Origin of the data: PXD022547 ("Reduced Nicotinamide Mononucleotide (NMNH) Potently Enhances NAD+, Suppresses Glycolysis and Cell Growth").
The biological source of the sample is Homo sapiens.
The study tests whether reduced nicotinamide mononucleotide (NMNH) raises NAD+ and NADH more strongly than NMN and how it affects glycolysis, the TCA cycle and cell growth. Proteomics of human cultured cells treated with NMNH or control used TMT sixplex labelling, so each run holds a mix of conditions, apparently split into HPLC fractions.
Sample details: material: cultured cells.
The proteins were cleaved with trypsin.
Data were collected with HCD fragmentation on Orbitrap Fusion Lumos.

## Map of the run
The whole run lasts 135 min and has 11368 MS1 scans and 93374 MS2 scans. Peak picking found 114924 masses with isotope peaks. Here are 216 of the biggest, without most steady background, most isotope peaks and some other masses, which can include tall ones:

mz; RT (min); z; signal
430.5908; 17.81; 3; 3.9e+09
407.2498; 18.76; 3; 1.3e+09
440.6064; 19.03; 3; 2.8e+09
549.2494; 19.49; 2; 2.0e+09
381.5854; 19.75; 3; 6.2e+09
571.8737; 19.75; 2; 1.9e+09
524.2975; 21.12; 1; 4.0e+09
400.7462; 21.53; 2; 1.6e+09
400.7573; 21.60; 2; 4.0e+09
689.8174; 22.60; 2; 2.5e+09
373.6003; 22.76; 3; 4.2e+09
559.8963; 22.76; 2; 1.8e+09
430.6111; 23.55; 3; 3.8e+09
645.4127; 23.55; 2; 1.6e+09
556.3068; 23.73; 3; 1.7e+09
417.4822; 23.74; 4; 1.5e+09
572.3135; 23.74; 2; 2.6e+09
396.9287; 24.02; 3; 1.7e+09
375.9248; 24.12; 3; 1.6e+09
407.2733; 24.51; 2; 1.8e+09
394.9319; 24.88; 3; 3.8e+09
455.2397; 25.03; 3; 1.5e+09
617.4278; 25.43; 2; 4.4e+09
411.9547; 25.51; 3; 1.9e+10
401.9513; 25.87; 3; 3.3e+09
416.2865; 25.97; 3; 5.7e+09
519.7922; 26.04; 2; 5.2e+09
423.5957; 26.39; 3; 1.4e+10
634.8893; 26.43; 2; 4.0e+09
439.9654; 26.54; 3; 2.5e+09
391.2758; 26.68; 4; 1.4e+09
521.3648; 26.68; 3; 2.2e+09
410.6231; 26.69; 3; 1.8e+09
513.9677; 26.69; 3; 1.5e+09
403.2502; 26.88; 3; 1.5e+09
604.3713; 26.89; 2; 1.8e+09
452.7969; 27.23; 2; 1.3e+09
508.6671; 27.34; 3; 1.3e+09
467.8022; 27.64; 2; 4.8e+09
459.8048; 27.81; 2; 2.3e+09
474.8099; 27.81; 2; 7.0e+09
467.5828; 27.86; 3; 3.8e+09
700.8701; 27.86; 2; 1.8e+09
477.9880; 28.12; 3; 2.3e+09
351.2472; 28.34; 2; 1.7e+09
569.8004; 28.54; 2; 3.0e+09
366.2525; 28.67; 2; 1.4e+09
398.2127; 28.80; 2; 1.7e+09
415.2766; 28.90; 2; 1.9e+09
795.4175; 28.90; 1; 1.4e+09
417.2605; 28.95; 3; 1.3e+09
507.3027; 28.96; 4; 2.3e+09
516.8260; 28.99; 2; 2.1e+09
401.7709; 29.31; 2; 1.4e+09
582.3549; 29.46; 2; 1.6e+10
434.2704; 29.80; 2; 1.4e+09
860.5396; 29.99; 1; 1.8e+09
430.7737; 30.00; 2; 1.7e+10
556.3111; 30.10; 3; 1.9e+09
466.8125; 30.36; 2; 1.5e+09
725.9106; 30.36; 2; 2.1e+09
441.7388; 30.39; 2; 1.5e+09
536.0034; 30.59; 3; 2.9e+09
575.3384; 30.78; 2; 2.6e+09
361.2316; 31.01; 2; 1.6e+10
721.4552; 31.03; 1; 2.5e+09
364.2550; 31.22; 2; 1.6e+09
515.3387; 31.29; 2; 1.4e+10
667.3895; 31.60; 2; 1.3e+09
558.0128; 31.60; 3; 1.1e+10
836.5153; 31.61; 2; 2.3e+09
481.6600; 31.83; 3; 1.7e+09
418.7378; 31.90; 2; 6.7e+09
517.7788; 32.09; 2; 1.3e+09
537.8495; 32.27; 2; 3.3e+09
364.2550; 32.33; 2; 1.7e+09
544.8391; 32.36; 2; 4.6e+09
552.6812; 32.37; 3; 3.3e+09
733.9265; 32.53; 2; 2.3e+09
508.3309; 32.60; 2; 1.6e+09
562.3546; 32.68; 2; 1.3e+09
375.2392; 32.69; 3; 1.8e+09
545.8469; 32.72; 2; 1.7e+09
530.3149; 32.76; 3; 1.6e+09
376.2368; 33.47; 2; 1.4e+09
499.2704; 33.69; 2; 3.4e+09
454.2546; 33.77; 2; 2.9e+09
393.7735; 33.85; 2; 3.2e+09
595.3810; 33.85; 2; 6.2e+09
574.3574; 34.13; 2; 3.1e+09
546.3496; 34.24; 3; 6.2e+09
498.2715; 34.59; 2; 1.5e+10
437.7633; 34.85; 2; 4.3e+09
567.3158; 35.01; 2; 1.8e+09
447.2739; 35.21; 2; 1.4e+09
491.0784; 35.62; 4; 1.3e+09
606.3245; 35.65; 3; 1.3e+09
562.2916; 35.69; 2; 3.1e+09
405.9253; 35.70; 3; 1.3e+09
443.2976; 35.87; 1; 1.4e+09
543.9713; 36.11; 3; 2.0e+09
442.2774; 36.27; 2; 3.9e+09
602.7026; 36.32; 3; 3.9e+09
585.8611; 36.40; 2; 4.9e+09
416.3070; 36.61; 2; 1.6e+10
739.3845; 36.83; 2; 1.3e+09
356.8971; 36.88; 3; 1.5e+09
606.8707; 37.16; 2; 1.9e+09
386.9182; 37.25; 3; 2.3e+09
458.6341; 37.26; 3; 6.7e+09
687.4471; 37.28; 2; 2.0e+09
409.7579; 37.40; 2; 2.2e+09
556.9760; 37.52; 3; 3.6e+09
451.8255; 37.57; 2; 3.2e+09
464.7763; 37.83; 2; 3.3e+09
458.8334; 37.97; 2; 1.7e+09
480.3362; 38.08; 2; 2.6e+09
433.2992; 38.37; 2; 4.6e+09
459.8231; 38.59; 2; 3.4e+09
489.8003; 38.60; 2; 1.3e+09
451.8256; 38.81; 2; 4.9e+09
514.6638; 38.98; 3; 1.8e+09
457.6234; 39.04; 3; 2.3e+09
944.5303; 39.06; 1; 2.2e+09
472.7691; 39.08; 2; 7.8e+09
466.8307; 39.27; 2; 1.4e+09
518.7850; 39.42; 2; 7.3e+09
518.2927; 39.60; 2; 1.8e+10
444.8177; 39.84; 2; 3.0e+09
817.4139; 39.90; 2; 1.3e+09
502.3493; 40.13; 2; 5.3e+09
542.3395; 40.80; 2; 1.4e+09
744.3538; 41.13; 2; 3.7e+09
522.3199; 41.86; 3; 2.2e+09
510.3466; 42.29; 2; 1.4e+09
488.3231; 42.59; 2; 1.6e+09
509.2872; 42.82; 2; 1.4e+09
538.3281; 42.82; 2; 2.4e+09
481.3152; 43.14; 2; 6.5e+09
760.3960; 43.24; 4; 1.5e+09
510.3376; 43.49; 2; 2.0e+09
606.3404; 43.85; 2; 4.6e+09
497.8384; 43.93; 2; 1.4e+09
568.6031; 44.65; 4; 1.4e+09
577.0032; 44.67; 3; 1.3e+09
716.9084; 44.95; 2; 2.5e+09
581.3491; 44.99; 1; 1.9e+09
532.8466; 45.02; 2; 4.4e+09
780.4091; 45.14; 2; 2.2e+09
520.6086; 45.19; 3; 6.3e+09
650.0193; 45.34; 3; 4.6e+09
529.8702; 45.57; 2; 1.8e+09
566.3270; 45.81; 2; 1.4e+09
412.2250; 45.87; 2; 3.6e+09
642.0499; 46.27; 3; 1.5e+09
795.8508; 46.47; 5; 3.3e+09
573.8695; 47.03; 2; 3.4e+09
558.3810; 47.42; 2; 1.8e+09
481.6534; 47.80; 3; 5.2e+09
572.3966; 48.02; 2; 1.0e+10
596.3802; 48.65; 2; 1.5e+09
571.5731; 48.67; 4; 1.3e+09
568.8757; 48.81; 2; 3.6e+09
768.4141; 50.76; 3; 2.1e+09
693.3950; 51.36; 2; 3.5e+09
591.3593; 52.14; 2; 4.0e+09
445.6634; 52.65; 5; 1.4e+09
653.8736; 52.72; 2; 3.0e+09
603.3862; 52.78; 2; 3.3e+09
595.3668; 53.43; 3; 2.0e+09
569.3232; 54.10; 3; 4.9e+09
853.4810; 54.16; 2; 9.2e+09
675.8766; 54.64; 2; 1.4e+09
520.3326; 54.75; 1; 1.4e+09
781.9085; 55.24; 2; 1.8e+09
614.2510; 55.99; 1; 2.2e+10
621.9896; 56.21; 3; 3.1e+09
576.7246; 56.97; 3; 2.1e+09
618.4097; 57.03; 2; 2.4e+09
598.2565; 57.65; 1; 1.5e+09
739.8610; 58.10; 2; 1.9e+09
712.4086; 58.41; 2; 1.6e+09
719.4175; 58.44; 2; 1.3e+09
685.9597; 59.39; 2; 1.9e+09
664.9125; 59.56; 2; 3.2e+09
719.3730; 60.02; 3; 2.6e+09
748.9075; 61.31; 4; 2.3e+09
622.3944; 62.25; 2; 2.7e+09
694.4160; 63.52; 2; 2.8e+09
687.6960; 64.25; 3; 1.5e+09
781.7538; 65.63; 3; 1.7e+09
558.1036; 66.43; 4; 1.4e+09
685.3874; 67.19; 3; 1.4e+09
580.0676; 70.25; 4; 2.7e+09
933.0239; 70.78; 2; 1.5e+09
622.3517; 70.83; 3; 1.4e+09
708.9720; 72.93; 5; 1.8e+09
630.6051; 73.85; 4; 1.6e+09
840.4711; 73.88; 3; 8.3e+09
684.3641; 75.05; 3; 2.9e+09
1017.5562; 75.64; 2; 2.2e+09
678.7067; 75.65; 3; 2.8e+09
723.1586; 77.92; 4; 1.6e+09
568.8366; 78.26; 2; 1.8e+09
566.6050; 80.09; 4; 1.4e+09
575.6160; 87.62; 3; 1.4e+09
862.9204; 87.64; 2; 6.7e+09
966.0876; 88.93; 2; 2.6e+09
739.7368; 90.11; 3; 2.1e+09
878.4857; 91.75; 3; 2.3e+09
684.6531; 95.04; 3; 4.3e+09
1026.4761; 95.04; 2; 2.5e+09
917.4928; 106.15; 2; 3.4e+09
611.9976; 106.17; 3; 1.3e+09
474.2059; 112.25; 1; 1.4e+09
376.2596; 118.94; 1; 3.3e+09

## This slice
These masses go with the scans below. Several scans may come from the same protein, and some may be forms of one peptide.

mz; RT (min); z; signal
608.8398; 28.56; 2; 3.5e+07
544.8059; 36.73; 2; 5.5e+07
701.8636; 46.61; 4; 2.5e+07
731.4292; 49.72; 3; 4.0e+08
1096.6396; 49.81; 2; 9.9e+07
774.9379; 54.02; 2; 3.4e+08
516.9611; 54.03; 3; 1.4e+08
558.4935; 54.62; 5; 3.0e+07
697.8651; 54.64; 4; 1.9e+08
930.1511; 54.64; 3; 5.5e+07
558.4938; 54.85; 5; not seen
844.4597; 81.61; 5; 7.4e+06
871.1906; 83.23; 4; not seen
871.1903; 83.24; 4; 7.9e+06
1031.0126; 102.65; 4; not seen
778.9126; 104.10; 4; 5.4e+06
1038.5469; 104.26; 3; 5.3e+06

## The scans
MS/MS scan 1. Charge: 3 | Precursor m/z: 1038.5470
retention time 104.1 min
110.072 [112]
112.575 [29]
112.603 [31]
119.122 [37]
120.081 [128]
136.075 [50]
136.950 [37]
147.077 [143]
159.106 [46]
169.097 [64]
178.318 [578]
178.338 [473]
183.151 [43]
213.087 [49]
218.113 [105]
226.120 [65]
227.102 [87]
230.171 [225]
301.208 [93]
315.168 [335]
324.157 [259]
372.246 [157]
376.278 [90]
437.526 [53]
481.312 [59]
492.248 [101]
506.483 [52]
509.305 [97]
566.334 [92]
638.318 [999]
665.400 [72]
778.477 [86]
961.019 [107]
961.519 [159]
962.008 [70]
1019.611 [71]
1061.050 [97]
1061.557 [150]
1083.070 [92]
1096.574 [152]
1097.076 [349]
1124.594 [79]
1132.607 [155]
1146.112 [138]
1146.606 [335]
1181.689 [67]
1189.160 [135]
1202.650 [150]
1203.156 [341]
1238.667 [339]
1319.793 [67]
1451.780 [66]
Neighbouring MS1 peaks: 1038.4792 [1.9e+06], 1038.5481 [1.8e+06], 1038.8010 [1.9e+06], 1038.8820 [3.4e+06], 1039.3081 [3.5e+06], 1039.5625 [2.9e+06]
Best hit: (tmt)-AAHGVLLQALDEMRADAEAVLAPPEPAQ with an M+1 precursor
P(correct): 0.99
From: Immunity-related GTPase family Q protein (IRGQ, Q8WZA9)
Fragment assignments: y1 at 147.08 | y2 at 218.11 | y3 at 315.17 | y6 at 638.32 | b1 at 301.21 | b2 at 372.25 | b3 at 509.31 | b4 at 566.33 | b5 at 665.40 | b6 at 778.48 | b8 at 1019.61 | b16++ at 961.02 | b18++ at 1061.05 | b19++ at 1096.57 | b20++ at 1146.11 | b21++ at 1202.65 | a3 at 481.31 | int PPE at 324.16 | int PPEPA at 492.25 | H immonium at 110.07 | cleaved tag at 230.17 | b16++ iso1 at 961.52 | b18++ iso1 at 1061.56 | b19++ iso1 at 1097.08 | b20++ iso1 at 1146.61 | b21++ iso1 at 1203.16

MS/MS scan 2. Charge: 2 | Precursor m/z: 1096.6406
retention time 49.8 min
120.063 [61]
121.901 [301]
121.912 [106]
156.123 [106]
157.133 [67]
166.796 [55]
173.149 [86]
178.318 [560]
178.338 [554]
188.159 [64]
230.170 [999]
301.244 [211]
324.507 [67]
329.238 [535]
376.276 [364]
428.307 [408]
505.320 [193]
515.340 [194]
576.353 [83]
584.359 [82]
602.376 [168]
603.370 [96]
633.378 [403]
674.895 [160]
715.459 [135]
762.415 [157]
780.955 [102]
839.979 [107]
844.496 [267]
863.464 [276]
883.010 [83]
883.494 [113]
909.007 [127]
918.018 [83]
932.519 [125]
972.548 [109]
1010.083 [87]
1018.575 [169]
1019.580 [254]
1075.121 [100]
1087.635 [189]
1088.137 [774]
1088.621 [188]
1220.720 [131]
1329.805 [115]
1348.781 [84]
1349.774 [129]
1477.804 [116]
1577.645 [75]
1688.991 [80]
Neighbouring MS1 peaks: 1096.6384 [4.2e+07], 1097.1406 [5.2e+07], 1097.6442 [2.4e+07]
Best hit: (tmt)-VVSSIEQK(tmt)TEGAEK(tmt)
P(correct): 0.99
From: 14-3-3 protein zeta/delta (YWHAZ, P63104)
Fragment assignments: y1 at 376.28 | y2 at 505.32 | y3 at 576.35 | y4 at 633.38 | y5 at 762.42 | y6 at 863.46 | y7 at 1220.72 | y8 at 1348.78 | y8++ at 674.90 | y9 at 1477.80 | y13++ at 932.52 | b1 at 329.24 | b2 at 428.31 | b3 at 515.34 | b4 at 602.38 | b5 at 715.46 | b6 at 844.50 | b7 at 972.55 | b8 at 1329.81 | b13++ at 909.01 | b4-H2O at 584.36 | a1 at 301.24 | prec-H2O++ at 1087.64 | prec-NH3++ at 1088.14 | cleaved tag at 230.17 | y8 iso1 at 1349.77

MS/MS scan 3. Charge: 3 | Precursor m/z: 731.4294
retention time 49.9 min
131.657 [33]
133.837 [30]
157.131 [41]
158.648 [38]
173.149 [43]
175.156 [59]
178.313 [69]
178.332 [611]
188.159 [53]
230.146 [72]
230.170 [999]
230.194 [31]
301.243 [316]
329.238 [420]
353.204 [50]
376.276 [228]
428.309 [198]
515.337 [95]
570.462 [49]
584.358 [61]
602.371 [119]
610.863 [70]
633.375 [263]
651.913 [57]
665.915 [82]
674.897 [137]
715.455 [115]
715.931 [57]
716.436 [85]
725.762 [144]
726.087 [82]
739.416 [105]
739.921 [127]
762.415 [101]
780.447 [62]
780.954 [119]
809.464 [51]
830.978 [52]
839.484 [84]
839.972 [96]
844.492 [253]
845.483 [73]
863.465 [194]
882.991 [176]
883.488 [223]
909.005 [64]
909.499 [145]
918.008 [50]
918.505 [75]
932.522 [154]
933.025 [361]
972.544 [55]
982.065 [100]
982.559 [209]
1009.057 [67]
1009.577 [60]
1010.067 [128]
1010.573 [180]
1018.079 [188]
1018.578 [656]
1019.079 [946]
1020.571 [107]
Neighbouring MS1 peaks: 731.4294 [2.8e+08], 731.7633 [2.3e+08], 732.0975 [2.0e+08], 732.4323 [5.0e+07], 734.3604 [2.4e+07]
The same neutral mass as scan 2, in a different charge state and at about the same time. The peaks in common include that scan's b7, b13++, y1, y4, y5, y6, y8++ and y13++.
Best hit: (tmt)-VVSSIEQK(tmt)TEGAEK(tmt)
P(correct): 0.99
From: 14-3-3 protein zeta/delta (YWHAZ, P63104)
Fragment assignments: y1 at 376.28 | y4 at 633.38 | y5 at 762.42 | y6 at 863.47 | y7++ at 610.86 | y8++ at 674.90 | y9++ at 739.42 | y11++ at 839.48 | y12++ at 882.99 | y13++ at 932.52 | b1 at 329.24 | b2 at 428.31 | b3 at 515.34 | b4 at 602.37 | b5 at 715.46 | b6 at 844.49 | b7 at 972.54 | b9++ at 715.93 | b10++ at 780.45 | b13++ at 909.01 | b4-H2O at 584.36 | a1 at 301.24 | prec-NH3+++ at 725.76 | cleaved tag at 230.17 | b9++ iso1 at 716.44 | y9++ iso1 at 739.92 | y12++ iso1 at 883.49

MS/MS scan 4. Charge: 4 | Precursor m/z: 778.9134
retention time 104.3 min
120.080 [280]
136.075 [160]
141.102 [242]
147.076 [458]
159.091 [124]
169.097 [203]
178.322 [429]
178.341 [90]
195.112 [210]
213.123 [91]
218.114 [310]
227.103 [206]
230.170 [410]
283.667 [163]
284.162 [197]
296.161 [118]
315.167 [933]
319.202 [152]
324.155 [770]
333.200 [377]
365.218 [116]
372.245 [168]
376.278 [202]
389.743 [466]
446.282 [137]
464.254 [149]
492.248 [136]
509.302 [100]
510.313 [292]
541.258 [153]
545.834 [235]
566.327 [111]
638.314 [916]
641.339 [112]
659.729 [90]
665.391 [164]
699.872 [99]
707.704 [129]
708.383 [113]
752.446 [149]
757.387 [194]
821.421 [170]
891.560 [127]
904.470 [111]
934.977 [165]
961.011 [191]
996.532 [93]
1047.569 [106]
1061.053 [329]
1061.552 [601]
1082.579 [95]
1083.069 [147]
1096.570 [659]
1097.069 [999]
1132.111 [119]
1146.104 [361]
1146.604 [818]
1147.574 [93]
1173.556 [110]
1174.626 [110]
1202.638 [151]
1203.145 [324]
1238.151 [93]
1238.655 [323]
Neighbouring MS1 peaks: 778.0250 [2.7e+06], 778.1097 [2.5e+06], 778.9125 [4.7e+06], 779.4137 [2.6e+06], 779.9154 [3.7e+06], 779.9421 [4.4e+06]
Best hit: (tmt)-AAHGVLLQALDEMRADAEAVLAPPEPAQ
P(correct): 0.99
From: Immunity-related GTPase family Q protein (IRGQ, Q8WZA9)
Fragment assignments: y1 at 147.08 | y2 at 218.11 | y3 at 315.17 | y5 at 541.26 | y6 at 638.31 | b2 at 372.25 | b3 at 509.30 | b4 at 566.33 | b4++ at 283.67 | b5 at 665.39 | b5++ at 333.20 | b6++ at 389.74 | b7 at 891.56 | b7++ at 446.28 | b8++ at 510.31 | b9++ at 545.83 | b16++ at 961.01 | b17++ at 996.53 | b18++ at 1061.05 | b18+++ at 707.70 | b19++ at 1096.57 | b20++ at 1146.10 | b21++ at 1202.64 | b22++ at 1238.15 | y9-NH3 at 904.47 | int AP-CO at 141.10 | int AP at 169.10 | int PP at 195.11 | int PE at 227.10 | int PPE at 324.16 | int PPEPA at 492.25 | cleaved tag at 230.17 | b18++ iso1 at 1061.55 | b19++ iso1 at 1097.07 | b20++ iso1 at 1146.60 | b21++ iso1 at 1203.15

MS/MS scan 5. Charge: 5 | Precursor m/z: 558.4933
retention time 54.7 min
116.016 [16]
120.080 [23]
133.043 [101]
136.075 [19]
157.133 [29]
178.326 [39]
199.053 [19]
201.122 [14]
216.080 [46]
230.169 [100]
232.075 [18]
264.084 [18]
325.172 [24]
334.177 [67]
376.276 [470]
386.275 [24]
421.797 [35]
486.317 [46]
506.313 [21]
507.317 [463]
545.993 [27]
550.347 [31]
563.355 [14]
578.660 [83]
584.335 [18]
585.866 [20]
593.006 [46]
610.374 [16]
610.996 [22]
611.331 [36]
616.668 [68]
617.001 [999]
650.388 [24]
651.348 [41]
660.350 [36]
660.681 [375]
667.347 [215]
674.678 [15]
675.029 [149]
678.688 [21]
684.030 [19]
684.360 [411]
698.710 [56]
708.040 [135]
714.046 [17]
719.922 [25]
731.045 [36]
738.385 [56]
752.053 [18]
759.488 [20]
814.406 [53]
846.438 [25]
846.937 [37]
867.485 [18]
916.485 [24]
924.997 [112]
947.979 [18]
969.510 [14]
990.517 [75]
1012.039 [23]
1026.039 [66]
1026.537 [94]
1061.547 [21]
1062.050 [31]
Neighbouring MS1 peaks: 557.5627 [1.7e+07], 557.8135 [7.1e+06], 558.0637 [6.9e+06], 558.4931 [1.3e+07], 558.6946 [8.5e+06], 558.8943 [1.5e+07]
Best hit: (tmt)-AK(tmt)LAEQAERYDDMAAC(cam)MK(tmt)
P(correct): 0.99
From: 14-3-3 protein zeta/delta (YWHAZ, P63104)
Fragment assignments: y1 at 376.28 | y2 at 507.32 | y3 at 667.35 | y3++ at 334.18 | y4 at 738.39 | b3++ at 386.28 | b4++ at 421.80 | b5++ at 486.32 | b6++ at 550.35 | b7++ at 585.87 | b8++ at 650.39 | b11++ at 867.49 | b11+++ at 578.66 | b12++ at 925.00 | b12+++ at 617.00 | b13++ at 990.52 | b13+++ at 660.68 | b14++ at 1026.04 | b14+++ at 684.36 | b15++ at 1061.55 | b15+++ at 708.04 | b9-NH3++ at 719.92 | b12-NH3++ at 916.49 | int AC(cam) at 232.08 | C(cam) immonium at 133.04 | Y immonium at 136.08 | cleaved tag at 230.17 | b14++ iso1 at 1026.54 | b15++ iso1 at 1062.05

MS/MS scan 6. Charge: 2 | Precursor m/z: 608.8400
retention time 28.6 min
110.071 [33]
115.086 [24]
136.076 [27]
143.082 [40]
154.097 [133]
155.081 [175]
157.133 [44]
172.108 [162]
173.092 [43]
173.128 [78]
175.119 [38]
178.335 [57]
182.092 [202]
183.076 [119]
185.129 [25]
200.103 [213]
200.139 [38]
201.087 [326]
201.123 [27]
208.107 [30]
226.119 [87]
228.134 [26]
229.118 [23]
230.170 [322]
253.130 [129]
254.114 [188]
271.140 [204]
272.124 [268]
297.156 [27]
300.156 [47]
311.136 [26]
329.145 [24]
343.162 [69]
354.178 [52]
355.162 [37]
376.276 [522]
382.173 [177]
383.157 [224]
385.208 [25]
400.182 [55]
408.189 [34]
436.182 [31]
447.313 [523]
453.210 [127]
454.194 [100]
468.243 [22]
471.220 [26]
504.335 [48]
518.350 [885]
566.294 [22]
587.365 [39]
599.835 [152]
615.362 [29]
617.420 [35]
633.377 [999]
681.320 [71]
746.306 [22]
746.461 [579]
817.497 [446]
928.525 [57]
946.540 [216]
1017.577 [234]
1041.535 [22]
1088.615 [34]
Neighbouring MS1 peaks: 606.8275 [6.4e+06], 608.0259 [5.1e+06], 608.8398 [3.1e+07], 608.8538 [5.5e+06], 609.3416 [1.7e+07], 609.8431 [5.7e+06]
Best hit: QAAEALDAAK(tmt)
P(correct): 0.99
From: Intestinal-type alkaline phosphatase (ALPI, P09923)
Fragment assignments: y1 at 376.28 | y2 at 447.31 | y3 at 518.35 | y4 at 633.38 | y5 at 746.46 | y6 at 817.50 | y7 at 946.54 | y8 at 1017.58 | y9 at 1088.62 | b2 at 200.10 | b3 at 271.14 | b4 at 400.18 | b5 at 471.22 | y4-H2O at 615.36 | y7-H2O at 928.53 | b2-H2O at 182.09 | b2-NH3 at 183.08 | b3-H2O at 253.13 | b3-NH3 at 254.11 | b4-H2O at 382.17 | b4-NH3 at 383.16 | b5-H2O at 453.21 | b5-NH3 at 454.19 | b6-H2O at 566.29 | b7-H2O at 681.32 | a2 at 172.11 | prec-H2O++ at 599.84 | int AA-CO at 115.09 | int AA at 143.08 | int AL-CO at 157.13 | int AE-CO at 173.09 | int AL at 185.13 | int AE at 201.09 | int LD-CO at 201.12 | int LD at 229.12 | int AAE at 272.12 | int ALD at 300.16 | int AAEA at 343.16 | int AEAL at 385.21 | cleaved tag at 230.17

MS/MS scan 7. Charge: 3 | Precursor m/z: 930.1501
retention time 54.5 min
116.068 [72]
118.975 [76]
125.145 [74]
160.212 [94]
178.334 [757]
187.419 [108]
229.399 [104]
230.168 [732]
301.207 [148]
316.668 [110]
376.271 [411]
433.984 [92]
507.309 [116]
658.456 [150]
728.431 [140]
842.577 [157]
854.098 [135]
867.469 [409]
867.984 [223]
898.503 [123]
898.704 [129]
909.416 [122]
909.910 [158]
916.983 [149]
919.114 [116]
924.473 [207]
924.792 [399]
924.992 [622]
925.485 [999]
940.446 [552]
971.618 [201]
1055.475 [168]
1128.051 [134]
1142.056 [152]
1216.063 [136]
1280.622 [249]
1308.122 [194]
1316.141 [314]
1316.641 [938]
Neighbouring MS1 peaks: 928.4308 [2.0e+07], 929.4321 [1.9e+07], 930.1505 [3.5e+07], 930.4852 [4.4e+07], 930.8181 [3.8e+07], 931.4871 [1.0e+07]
Same neutral mass as scan 5, in a different charge state and at about the same time. Recurring here: that scan's b11++, b12++, y1 and y2.
Best hit: (tmt)-AK(tmt)LAEQAERYDDMAAC(cam)MK(tmt)
P(correct): 0.99
From: 14-3-3 protein zeta/delta (YWHAZ, P63104)
Fragment assignments: y1 at 376.27 | y2 at 507.31 | y6 at 940.45 | y7 at 1055.48 | y13++ at 909.42 | b1 at 301.21 | b2 at 658.46 | b4 at 842.58 | b5 at 971.62 | b9++ at 728.43 | b11++ at 867.47 | b12++ at 924.99 | prec-NH3+++ at 924.47 | cleaved tag at 230.17 | y13++ iso1 at 909.91 | b12++ iso1 at 925.49

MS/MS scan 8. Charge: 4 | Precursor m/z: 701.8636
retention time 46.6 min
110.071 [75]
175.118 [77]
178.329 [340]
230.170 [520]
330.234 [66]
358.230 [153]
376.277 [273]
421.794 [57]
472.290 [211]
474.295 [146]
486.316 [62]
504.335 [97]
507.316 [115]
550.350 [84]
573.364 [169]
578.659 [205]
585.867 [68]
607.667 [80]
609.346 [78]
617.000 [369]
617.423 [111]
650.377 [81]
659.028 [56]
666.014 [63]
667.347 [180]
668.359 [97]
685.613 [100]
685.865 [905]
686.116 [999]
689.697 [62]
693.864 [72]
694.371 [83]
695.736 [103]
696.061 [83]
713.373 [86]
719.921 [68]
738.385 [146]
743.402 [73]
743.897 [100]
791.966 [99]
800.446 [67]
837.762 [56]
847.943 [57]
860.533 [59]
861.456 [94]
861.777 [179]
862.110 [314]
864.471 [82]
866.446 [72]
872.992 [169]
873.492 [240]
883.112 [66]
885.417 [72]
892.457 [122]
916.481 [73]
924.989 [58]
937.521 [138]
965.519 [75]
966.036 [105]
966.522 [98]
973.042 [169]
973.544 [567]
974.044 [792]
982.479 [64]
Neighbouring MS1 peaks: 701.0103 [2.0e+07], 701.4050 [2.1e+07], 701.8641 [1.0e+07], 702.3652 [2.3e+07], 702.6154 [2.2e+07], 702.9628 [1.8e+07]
Against scan 5, this peptide measures about 16.00 Da heavier. The peaks in common include scan 5's b7++, b11+++, b12++, b12+++, y1, y2, y3 and y4. Shifted by that mass, divided by the ion's charge: that scan's b13+++ to 666.01, b14+++ to 689.70, b15+++ to 713.37.
Best hit: (tmt)-AK(tmt)LAEQAERYDDM(ox)AAC(cam)MK(tmt)
P(correct): 0.99
From: 14-3-3 protein zeta/delta (YWHAZ, P63104)
Fragment assignments: y1 at 376.28 | y2 at 507.32 | y3 at 667.35 | y4 at 738.39 | b4++ at 421.79 | b5++ at 486.32 | b6++ at 550.35 | b7++ at 585.87 | b11+++ at 578.66 | b12++ at 924.99 | b12+++ at 617.00 | b13+++ at 666.01 | b14+++ at 689.70 | b15+++ at 713.37 | y6-CH4SO at 892.46 | b9-NH3++ at 719.92 | b12-NH3++ at 916.48 | prec-CH4SO++++ at 685.87 | cleaved tag at 230.17 | prec-CH4SO++++ iso1 at 686.12
Another precursor seems to contribute: (tmt)-MLVQC(cam)MQDQEHPSIR, 3+, precursor 701.01. Ions: y1 at 175.12 | y4 at 472.29 | b2 at 474.30 | b3 at 573.36 | y5 at 609.35 | b5 at 861.46 | y7 at 866.45

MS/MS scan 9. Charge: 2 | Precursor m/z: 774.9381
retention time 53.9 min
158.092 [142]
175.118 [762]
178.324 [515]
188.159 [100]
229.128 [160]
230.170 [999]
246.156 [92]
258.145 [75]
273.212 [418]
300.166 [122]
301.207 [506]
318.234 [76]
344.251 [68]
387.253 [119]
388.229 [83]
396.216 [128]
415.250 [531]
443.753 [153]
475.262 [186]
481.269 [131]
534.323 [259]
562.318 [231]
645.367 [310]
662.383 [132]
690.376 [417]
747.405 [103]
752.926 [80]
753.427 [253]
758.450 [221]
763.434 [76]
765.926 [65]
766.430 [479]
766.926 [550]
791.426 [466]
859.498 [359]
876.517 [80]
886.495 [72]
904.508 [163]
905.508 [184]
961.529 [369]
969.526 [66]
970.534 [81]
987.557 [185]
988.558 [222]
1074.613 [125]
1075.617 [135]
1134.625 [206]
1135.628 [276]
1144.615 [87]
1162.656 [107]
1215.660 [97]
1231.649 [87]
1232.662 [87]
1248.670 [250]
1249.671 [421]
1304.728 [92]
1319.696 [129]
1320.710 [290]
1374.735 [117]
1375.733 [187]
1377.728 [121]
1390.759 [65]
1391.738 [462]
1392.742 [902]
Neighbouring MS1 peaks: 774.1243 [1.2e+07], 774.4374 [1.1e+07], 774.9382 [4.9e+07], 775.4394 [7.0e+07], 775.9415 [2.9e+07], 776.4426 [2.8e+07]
Best hit: (tmt)-ANFQTIGLSAAAR
P(correct): 0.99
From: Intestinal-type alkaline phosphatase (ALPI, P09923)
Fragment assignments: y1 at 175.12 | y2 at 246.16 | y4 at 388.23 | y5 at 475.26 | y7 at 645.37 | y8 at 758.45 | y9 at 859.50 | y10 at 987.56 | y11 at 1134.63 | y12 at 1248.67 | b1 at 301.21 | b2 at 415.25 | b3 at 562.32 | b4 at 690.38 | b5 at 791.43 | b6 at 904.51 | b7 at 961.53 | b8 at 1074.61 | y1-NH3 at 158.09 | y2-NH3 at 229.13 | y3-NH3 at 300.17 | y10-NH3 at 970.53 | y12-NH3 at 1231.65 | b6-H2O at 886.50 | b9-NH3 at 1144.62 | b10-NH3 at 1215.66 | a1 at 273.21 | a2 at 387.25 | a3 at 534.32 | a4 at 662.38 | a5 at 763.43 | a6 at 876.52 | prec-H2O++ at 765.93 | prec-NH3++ at 766.43 | int GLS at 258.15 | cleaved tag at 230.17 | prec-NH3++ iso1 at 766.93 | b6 iso1 at 905.51 | y10 iso1 at 988.56 | b8 iso1 at 1075.62 | y11 iso1 at 1135.63 | y12-NH3 iso1 at 1232.66

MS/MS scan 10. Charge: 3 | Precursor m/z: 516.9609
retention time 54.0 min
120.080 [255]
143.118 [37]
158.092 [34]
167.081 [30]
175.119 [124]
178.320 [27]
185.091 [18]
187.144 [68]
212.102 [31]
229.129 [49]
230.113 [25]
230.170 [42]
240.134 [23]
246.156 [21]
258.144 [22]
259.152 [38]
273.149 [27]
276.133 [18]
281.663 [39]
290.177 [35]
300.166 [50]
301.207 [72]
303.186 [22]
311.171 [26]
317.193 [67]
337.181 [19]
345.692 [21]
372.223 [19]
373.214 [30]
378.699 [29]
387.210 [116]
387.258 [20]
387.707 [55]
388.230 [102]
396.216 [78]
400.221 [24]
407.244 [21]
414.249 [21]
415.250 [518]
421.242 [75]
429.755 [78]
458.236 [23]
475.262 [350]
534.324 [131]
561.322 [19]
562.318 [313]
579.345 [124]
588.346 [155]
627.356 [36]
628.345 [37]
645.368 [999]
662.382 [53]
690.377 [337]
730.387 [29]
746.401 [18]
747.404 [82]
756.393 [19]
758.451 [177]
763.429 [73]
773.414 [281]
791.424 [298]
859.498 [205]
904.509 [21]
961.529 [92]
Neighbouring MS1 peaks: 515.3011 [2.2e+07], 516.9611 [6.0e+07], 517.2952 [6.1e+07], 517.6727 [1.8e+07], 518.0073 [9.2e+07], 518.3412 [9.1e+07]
Same neutral mass as scan 9, at another charge and at about the same time. The peaks in common include scan 9's b7, y1, y2, y4, y5, y7, y8 and y9.
Best hit: (tmt)-ANFQTIGLSAAAR
P(correct): 0.99
From: Intestinal-type alkaline phosphatase (ALPI, P09923)
Fragment assignments: y1 at 175.12 | y2 at 246.16 | y3 at 317.19 | y4 at 388.23 | y5 at 475.26 | y6 at 588.35 | y7 at 645.37 | y8 at 758.45 | y9 at 859.50 | b1 at 301.21 | b2 at 415.25 | b3 at 562.32 | b4 at 690.38 | b5 at 791.42 | b6 at 904.51 | b7 at 961.53 | y1-NH3 at 158.09 | y2-NH3 at 229.13 | y3-NH3 at 300.17 | y5-NH3 at 458.24 | y7-H2O at 627.36 | y7-NH3 at 628.35 | b5-H2O at 773.41 | a2 at 387.26 | a3 at 534.32 | a4 at 662.38 | a5 at 763.43 | int QT-H2O at 212.10 | int QT at 230.11 | int GLS-H2O at 240.13 | int GLS at 258.14 | int FQ at 276.13 | int QTIG at 400.22 | F immonium at 120.08 | cleaved tag at 230.17

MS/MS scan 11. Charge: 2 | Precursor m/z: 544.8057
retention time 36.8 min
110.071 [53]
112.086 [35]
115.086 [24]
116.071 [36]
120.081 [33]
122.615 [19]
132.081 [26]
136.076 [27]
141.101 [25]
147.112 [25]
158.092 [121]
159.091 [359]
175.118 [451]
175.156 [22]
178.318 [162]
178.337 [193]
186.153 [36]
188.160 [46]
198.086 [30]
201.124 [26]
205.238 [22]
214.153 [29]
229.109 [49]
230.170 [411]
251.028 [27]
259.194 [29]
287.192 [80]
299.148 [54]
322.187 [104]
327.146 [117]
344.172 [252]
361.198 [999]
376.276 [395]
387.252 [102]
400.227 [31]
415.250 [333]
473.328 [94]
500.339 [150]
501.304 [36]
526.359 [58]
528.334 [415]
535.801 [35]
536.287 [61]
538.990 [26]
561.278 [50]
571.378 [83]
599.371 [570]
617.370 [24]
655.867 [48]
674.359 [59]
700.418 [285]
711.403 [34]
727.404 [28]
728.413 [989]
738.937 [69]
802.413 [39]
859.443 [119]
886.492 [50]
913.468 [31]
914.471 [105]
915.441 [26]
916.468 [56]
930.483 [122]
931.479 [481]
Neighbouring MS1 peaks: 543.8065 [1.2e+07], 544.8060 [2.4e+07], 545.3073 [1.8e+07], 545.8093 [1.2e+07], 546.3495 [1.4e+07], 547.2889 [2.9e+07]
Best hit: (tmt)-GQLAEWR
P(correct): 0.99
From: Immunity-related GTPase family Q protein (IRGQ, Q8WZA9)
Fragment assignments: y1 at 175.12 | y2 at 361.20 | y4 at 561.28 | y5 at 674.36 | y6 at 802.41 | b1 at 287.19 | b2 at 415.25 | b3 at 528.33 | b4 at 599.37 | b5 at 728.41 | y1-NH3 at 158.09 | y2-NH3 at 344.17 | a1 at 259.19 | a2 at 387.25 | a3 at 500.34 | a4 at 571.38 | a5 at 700.42 | prec-H2O++ at 535.80 | prec-NH3++ at 536.29 | R-NH3 immonium at 112.09 | W immonium at 159.09 | cleaved tag at 230.17

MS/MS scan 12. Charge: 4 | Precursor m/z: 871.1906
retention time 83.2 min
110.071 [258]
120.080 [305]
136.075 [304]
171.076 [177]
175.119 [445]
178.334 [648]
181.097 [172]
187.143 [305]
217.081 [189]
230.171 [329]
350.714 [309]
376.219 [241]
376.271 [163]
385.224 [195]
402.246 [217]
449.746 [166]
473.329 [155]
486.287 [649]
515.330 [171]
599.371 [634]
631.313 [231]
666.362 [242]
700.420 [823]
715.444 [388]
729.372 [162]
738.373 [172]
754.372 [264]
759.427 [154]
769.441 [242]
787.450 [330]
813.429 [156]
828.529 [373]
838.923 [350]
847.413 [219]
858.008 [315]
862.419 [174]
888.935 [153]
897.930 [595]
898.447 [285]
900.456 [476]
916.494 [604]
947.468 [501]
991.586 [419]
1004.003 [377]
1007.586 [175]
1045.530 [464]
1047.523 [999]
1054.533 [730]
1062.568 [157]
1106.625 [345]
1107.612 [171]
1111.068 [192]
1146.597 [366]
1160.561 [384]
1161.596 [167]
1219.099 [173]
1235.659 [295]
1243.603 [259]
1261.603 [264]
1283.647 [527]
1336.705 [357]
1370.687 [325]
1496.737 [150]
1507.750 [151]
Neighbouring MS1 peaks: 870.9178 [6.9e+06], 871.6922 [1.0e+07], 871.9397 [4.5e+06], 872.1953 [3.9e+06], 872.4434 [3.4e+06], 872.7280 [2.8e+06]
Best hit: (tmt)-AGQLTSEEDTLTLVTADHSHVFSFGGYTLR
P(correct): 0.99
From: Intestinal-type alkaline phosphatase (ALPI, P09923)
Fragment assignments: y1 at 175.12 | y6 at 666.36 | y7 at 813.43 | y8 at 900.46 | y9 at 1047.52 | y10 at 1146.60 | y11 at 1283.65 | y12 at 1370.69 | y13 at 1507.75 | y13++ at 754.37 | y15++ at 847.41 | y16++ at 897.93 | y17++ at 947.47 | y18++ at 1004.00 | y19++ at 1054.53 | y20++ at 1111.07 | y21++ at 1161.60 | y22++ at 1219.10 | b3 at 486.29 | b4 at 599.37 | b5 at 700.42 | b6 at 787.45 | b7 at 916.49 | b8 at 1045.53 | b9 at 1160.56 | b10 at 1261.60 | y16-H2O++ at 888.94 | b6-H2O at 769.44 | b10-H2O at 1243.60 | int SE at 217.08 | H immonium at 110.07 | F immonium at 120.08 | Y immonium at 136.08 | cleaved tag at 230.17

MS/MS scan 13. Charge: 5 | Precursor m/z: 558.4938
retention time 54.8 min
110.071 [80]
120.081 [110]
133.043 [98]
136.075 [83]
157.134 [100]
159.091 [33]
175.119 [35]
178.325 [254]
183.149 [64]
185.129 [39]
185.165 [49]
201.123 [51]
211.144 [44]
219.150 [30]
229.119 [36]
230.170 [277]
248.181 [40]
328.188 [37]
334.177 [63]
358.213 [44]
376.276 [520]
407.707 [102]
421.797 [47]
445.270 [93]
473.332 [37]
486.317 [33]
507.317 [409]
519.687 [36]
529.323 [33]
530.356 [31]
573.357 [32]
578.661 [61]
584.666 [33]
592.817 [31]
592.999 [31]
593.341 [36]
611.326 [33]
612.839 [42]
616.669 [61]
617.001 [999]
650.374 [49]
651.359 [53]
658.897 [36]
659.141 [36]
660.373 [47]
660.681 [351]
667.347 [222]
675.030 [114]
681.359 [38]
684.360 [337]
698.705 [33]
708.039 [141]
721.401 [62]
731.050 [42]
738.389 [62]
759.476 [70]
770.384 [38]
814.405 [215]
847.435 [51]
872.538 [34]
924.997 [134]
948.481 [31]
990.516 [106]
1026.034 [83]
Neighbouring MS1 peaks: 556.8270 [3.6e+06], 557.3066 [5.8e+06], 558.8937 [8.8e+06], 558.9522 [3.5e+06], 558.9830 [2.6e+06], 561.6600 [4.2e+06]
Same precursor as scan 5 and at about the same time. The peaks in common include that scan's b14++, b14+++, b15+++, y1, y2, y3, y3++ and y4.
Best hit: (tmt)-AK(tmt)LAEQAERYDDMAAC(cam)MK(tmt)
P(correct): 0.99
From: 14-3-3 protein zeta/delta (YWHAZ, P63104)
Fragment assignments: y1 at 376.28 | y2 at 507.32 | y3 at 667.35 | y3++ at 334.18 | y4 at 738.39 | b4++ at 421.80 | b5++ at 486.32 | b11+++ at 578.66 | b12++ at 925.00 | b12+++ at 617.00 | b13++ at 990.52 | b13+++ at 660.68 | b14++ at 1026.03 | b14+++ at 684.36 | b15+++ at 708.04 | int LA-CO at 157.13 | int LA at 185.13 | C(cam) immonium at 133.04 | Y immonium at 136.08 | cleaved tag at 230.17

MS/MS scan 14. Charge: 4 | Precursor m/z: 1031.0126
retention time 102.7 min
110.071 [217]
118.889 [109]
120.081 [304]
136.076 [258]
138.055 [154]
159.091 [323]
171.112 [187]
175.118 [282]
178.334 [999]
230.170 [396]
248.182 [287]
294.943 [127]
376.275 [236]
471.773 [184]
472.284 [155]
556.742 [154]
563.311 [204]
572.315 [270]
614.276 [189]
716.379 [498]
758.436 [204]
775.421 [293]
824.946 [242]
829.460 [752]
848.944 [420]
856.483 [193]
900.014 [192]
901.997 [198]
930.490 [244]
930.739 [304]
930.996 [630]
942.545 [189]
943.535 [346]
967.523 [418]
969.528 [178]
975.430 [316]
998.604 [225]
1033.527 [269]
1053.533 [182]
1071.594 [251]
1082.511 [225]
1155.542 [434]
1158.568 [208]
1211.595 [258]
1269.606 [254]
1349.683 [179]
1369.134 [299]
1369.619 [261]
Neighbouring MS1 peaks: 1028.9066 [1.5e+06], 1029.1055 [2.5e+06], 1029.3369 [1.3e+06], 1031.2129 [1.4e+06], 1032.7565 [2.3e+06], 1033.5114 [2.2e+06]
Best hit: (tmt)-DQTAALLNSAGLGAADLFVLPANC(cam)GSSDGC(cam)EELERLR with an M+1 precursor
P(correct): 0.60
Close rivals: none of these, probability 0.40
From: Immunity-related GTPase family Q protein (IRGQ, Q8WZA9), if the peptide is right
Fragment assignments: y1 at 175.12 | y17++ at 975.43 | y21++ at 1211.60 | b5 at 716.38 | b6 at 829.46 | b7 at 942.55 | F immonium at 120.08 | cleaved tag at 230.17

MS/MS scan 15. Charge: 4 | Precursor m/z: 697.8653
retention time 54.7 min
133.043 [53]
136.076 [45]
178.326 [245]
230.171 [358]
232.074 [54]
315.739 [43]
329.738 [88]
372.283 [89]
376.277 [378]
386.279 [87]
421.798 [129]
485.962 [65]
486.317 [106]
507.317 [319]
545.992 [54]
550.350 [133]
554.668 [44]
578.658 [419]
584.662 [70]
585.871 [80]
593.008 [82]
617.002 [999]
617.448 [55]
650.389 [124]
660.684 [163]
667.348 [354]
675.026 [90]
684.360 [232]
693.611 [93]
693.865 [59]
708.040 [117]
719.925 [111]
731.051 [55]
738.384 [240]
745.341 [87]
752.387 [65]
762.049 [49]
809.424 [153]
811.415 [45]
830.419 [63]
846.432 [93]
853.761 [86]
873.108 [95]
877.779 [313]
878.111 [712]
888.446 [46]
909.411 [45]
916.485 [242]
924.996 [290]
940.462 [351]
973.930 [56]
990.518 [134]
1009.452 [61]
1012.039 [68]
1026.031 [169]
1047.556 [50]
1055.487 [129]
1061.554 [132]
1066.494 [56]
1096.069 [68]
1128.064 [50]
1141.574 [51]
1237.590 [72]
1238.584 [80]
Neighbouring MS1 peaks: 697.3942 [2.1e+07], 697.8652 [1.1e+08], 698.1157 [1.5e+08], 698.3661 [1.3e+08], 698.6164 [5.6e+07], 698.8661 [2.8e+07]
The same neutral mass as scan 13, at another charge and at about the same time. Recurring here: scan 13's b13+++, b14++, b14+++, b15+++, y1, y2, y3 and y4.
Best hit: (tmt)-AK(tmt)LAEQAERYDDMAAC(cam)MK(tmt)
P(correct): 0.99
From: 14-3-3 protein zeta/delta (YWHAZ, P63104)
Fragment assignments: y1 at 376.28 | y2 at 507.32 | y3 at 667.35 | y4 at 738.38 | y5 at 809.42 | y6 at 940.46 | y7 at 1055.49 | y10++ at 745.34 | y13++ at 909.41 | y14++ at 973.93 | y15++ at 1009.45 | b2++ at 329.74 | b3++ at 386.28 | b4++ at 421.80 | b5++ at 486.32 | b6++ at 550.35 | b7++ at 585.87 | b8++ at 650.39 | b9+++ at 485.96 | b11+++ at 578.66 | b12++ at 925.00 | b12+++ at 617.00 | b13++ at 990.52 | b13+++ at 660.68 | b14++ at 1026.03 | b14+++ at 684.36 | b15++ at 1061.55 | b15+++ at 708.04 | b16++ at 1141.57 | b9-NH3++ at 719.93 | b12-NH3++ at 916.49 | prec-NH3++++ at 693.61 | int AC(cam) at 232.07 | C(cam) immonium at 133.04 | Y immonium at 136.08 | cleaved tag at 230.17 | prec-NH3++++ iso1 at 693.87

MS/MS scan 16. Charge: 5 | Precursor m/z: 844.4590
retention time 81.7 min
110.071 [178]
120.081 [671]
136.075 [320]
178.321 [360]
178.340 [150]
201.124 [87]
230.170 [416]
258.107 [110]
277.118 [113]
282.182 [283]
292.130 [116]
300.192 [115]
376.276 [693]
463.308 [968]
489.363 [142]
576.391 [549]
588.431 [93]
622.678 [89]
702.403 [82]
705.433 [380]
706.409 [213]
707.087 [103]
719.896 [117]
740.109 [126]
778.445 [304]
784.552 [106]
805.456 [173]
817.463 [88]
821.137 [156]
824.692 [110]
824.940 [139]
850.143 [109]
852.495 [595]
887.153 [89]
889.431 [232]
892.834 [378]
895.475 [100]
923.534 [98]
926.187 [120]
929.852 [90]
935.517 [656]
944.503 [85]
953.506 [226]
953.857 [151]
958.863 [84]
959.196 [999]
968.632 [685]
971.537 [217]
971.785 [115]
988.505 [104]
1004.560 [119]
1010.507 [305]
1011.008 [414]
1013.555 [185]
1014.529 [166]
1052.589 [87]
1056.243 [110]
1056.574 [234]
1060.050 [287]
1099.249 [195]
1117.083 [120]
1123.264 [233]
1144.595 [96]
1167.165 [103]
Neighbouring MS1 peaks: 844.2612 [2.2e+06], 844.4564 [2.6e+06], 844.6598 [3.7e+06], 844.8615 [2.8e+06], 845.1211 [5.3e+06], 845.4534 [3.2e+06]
Best hit: (tmt)-YLAEVAAGDDK(tmt)K(tmt)GIVDQSQQAYQEAFEISK(tmt)
P(correct): 0.99
From: 14-3-3 protein zeta/delta (YWHAZ, P63104)
Fragment assignments: y1 at 376.28 | y2 at 463.31 | y3 at 576.39 | y4 at 705.43 | y5 at 852.50 | y6 at 923.53 | y7 at 1052.59 | b4 at 706.41 | b5 at 805.46 | b8 at 1004.56 | b14+++ at 707.09 | b15+++ at 740.11 | b16++ at 1167.17 | b16+++ at 778.45 | b17+++ at 821.14 | b18+++ at 850.14 | b19+++ at 892.83 | b20+++ at 935.52 | b21+++ at 959.20 | b22+++ at 1013.56 | b23+++ at 1056.24 | b24+++ at 1099.25 | int IS at 201.12 | int QE at 258.11 | int FE at 277.12 | int YQ at 292.13 | F immonium at 120.08 | Y immonium at 136.08 | cleaved tag at 230.17 | b23+++ iso1 at 1056.57

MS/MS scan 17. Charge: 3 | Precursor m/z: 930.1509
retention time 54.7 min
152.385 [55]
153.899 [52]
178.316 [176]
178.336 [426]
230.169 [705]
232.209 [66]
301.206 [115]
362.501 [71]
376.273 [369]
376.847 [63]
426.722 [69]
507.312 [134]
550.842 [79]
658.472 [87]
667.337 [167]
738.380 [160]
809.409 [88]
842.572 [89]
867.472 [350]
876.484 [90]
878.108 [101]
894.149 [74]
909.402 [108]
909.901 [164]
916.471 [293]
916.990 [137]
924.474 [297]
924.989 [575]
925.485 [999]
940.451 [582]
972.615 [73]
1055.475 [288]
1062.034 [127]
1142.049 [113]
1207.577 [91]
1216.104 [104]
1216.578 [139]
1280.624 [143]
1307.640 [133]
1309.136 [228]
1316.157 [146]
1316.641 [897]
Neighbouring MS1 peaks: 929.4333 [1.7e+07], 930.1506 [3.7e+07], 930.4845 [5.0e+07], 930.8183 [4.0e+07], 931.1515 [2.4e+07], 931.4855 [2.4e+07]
The same neutral mass as scan 5, at another charge and at about the same time. The peaks in common include scan 5's b11++, b12++, y1, y2, y3 and y4.
Best hit: (tmt)-AK(tmt)LAEQAERYDDMAAC(cam)MK(tmt)
P(correct): 0.99
From: 14-3-3 protein zeta/delta (YWHAZ, P63104)
Fragment assignments: y1 at 376.27 | y2 at 507.31 | y3 at 667.34 | y4 at 738.38 | y5 at 809.41 | y6 at 940.45 | y7 at 1055.48 | y13++ at 909.40 | b1 at 301.21 | b2 at 658.47 | b4 at 842.57 | b11++ at 867.47 | b12++ at 924.99 | b12-NH3++ at 916.47 | prec-NH3+++ at 924.47 | cleaved tag at 230.17 | y13++ iso1 at 909.90 | b12++ iso1 at 925.49

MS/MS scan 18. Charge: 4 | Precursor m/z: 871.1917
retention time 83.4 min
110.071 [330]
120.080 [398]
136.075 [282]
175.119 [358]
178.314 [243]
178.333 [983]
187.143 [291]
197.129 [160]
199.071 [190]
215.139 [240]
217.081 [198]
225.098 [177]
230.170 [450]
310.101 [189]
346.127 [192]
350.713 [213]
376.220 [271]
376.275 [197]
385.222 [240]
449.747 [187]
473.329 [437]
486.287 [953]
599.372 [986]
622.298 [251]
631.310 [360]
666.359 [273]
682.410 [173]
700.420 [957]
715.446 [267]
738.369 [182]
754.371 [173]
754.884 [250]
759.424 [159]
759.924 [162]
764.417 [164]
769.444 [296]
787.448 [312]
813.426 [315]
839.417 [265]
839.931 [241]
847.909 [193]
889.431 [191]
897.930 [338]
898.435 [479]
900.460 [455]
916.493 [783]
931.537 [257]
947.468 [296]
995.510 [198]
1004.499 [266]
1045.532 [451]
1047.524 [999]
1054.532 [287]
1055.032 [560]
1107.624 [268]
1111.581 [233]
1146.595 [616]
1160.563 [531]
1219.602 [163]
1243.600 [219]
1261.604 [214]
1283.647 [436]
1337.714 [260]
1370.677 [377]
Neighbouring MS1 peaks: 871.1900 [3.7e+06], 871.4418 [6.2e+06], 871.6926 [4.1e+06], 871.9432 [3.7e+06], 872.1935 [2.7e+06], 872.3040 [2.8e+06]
Same precursor as scan 12 and at about the same time. Recurring here: that scan's y9, y10, y11, y12, y13++, y16++, y17++ and y19++.
Best hit: (tmt)-AGQLTSEEDTLTLVTADHSHVFSFGGYTLR
P(correct): 0.99
From: Intestinal-type alkaline phosphatase (ALPI, P09923)
Fragment assignments: y1 at 175.12 | y6 at 666.36 | y7 at 813.43 | y8 at 900.46 | y9 at 1047.52 | y10 at 1146.60 | y11 at 1283.65 | y12 at 1370.68 | y13++ at 754.37 | y16++ at 897.93 | y17++ at 947.47 | y19++ at 1054.53 | b3 at 486.29 | b4 at 599.37 | b5 at 700.42 | b6 at 787.45 | b7 at 916.49 | b8 at 1045.53 | b9 at 1160.56 | b10 at 1261.60 | b5-H2O at 682.41 | b6-H2O at 769.44 | b10-H2O at 1243.60 | int LT-CO at 187.14 | int LT-H2O at 197.13 | int SE-H2O at 199.07 | int LT at 215.14 | int SE at 217.08 | int HS at 225.10 | int SEE at 346.13 | H immonium at 110.07 | F immonium at 120.08 | Y immonium at 136.08 | cleaved tag at 230.17 | y16++ iso1 at 898.44 | y19++ iso1 at 1055.03

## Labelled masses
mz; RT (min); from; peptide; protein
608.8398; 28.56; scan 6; QAAEALDAAK(tmt); ALPI
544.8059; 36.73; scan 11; (tmt)-GQLAEWR; IRGQ
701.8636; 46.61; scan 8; (tmt)-AK(tmt)LAEQAERYDDM(ox)AAC(cam)MK(tmt); YWHAZ
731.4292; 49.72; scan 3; (tmt)-VVSSIEQK(tmt)TEGAEK(tmt); YWHAZ
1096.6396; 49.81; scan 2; (tmt)-VVSSIEQK(tmt)TEGAEK(tmt); YWHAZ
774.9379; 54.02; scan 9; (tmt)-ANFQTIGLSAAAR; ALPI
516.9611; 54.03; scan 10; (tmt)-ANFQTIGLSAAAR; ALPI
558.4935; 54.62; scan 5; (tmt)-AK(tmt)LAEQAERYDDMAAC(cam)MK(tmt); YWHAZ
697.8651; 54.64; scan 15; (tmt)-AK(tmt)LAEQAERYDDMAAC(cam)MK(tmt); YWHAZ
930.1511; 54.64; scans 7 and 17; (tmt)-AK(tmt)LAEQAERYDDMAAC(cam)MK(tmt); YWHAZ
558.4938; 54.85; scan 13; (tmt)-AK(tmt)LAEQAERYDDMAAC(cam)MK(tmt); YWHAZ
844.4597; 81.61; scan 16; (tmt)-YLAEVAAGDDK(tmt)K(tmt)GIVDQSQQAYQEAFEISK(tmt); YWHAZ
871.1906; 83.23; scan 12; (tmt)-AGQLTSEEDTLTLVTADHSHVFSFGGYTLR; ALPI
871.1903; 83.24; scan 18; (tmt)-AGQLTSEEDTLTLVTADHSHVFSFGGYTLR; ALPI
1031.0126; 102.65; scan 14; (tmt)-DQTAALLNSAGLGAADLFVLPANC(cam)GSSDGC(cam)EELERLR with an M+1 precursor (uncertain); IRGQ, if the peptide is right
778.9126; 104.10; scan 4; (tmt)-AAHGVLLQALDEMRADAEAVLAPPEPAQ; IRGQ
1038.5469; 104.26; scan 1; (tmt)-AAHGVLLQALDEMRADAEAVLAPPEPAQ with an M+1 precursor; IRGQ

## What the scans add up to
- Scans 1, 4 and 11: 2 peptides of Immunity-related GTPase family Q protein (IRGQ, Q8WZA9). These scans cover residues 511-517 and 596-623 of its 623 residues. Scan 14 may belong here too.
- Scans 2, 3, 5, 7, 8, 13, 15, 16 and 17: 3 peptides of 14-3-3 protein zeta/delta (YWHAZ, P63104). These scans cover residues 10-27, 61-74 and 128-157 of its 245 residues.
- Scans 6, 9, 10, 12 and 18: 3 peptides of Intestinal-type alkaline phosphatase (ALPI, P09923). These scans cover residues 34-43, 124-136 and 360-389 of its 528 residues.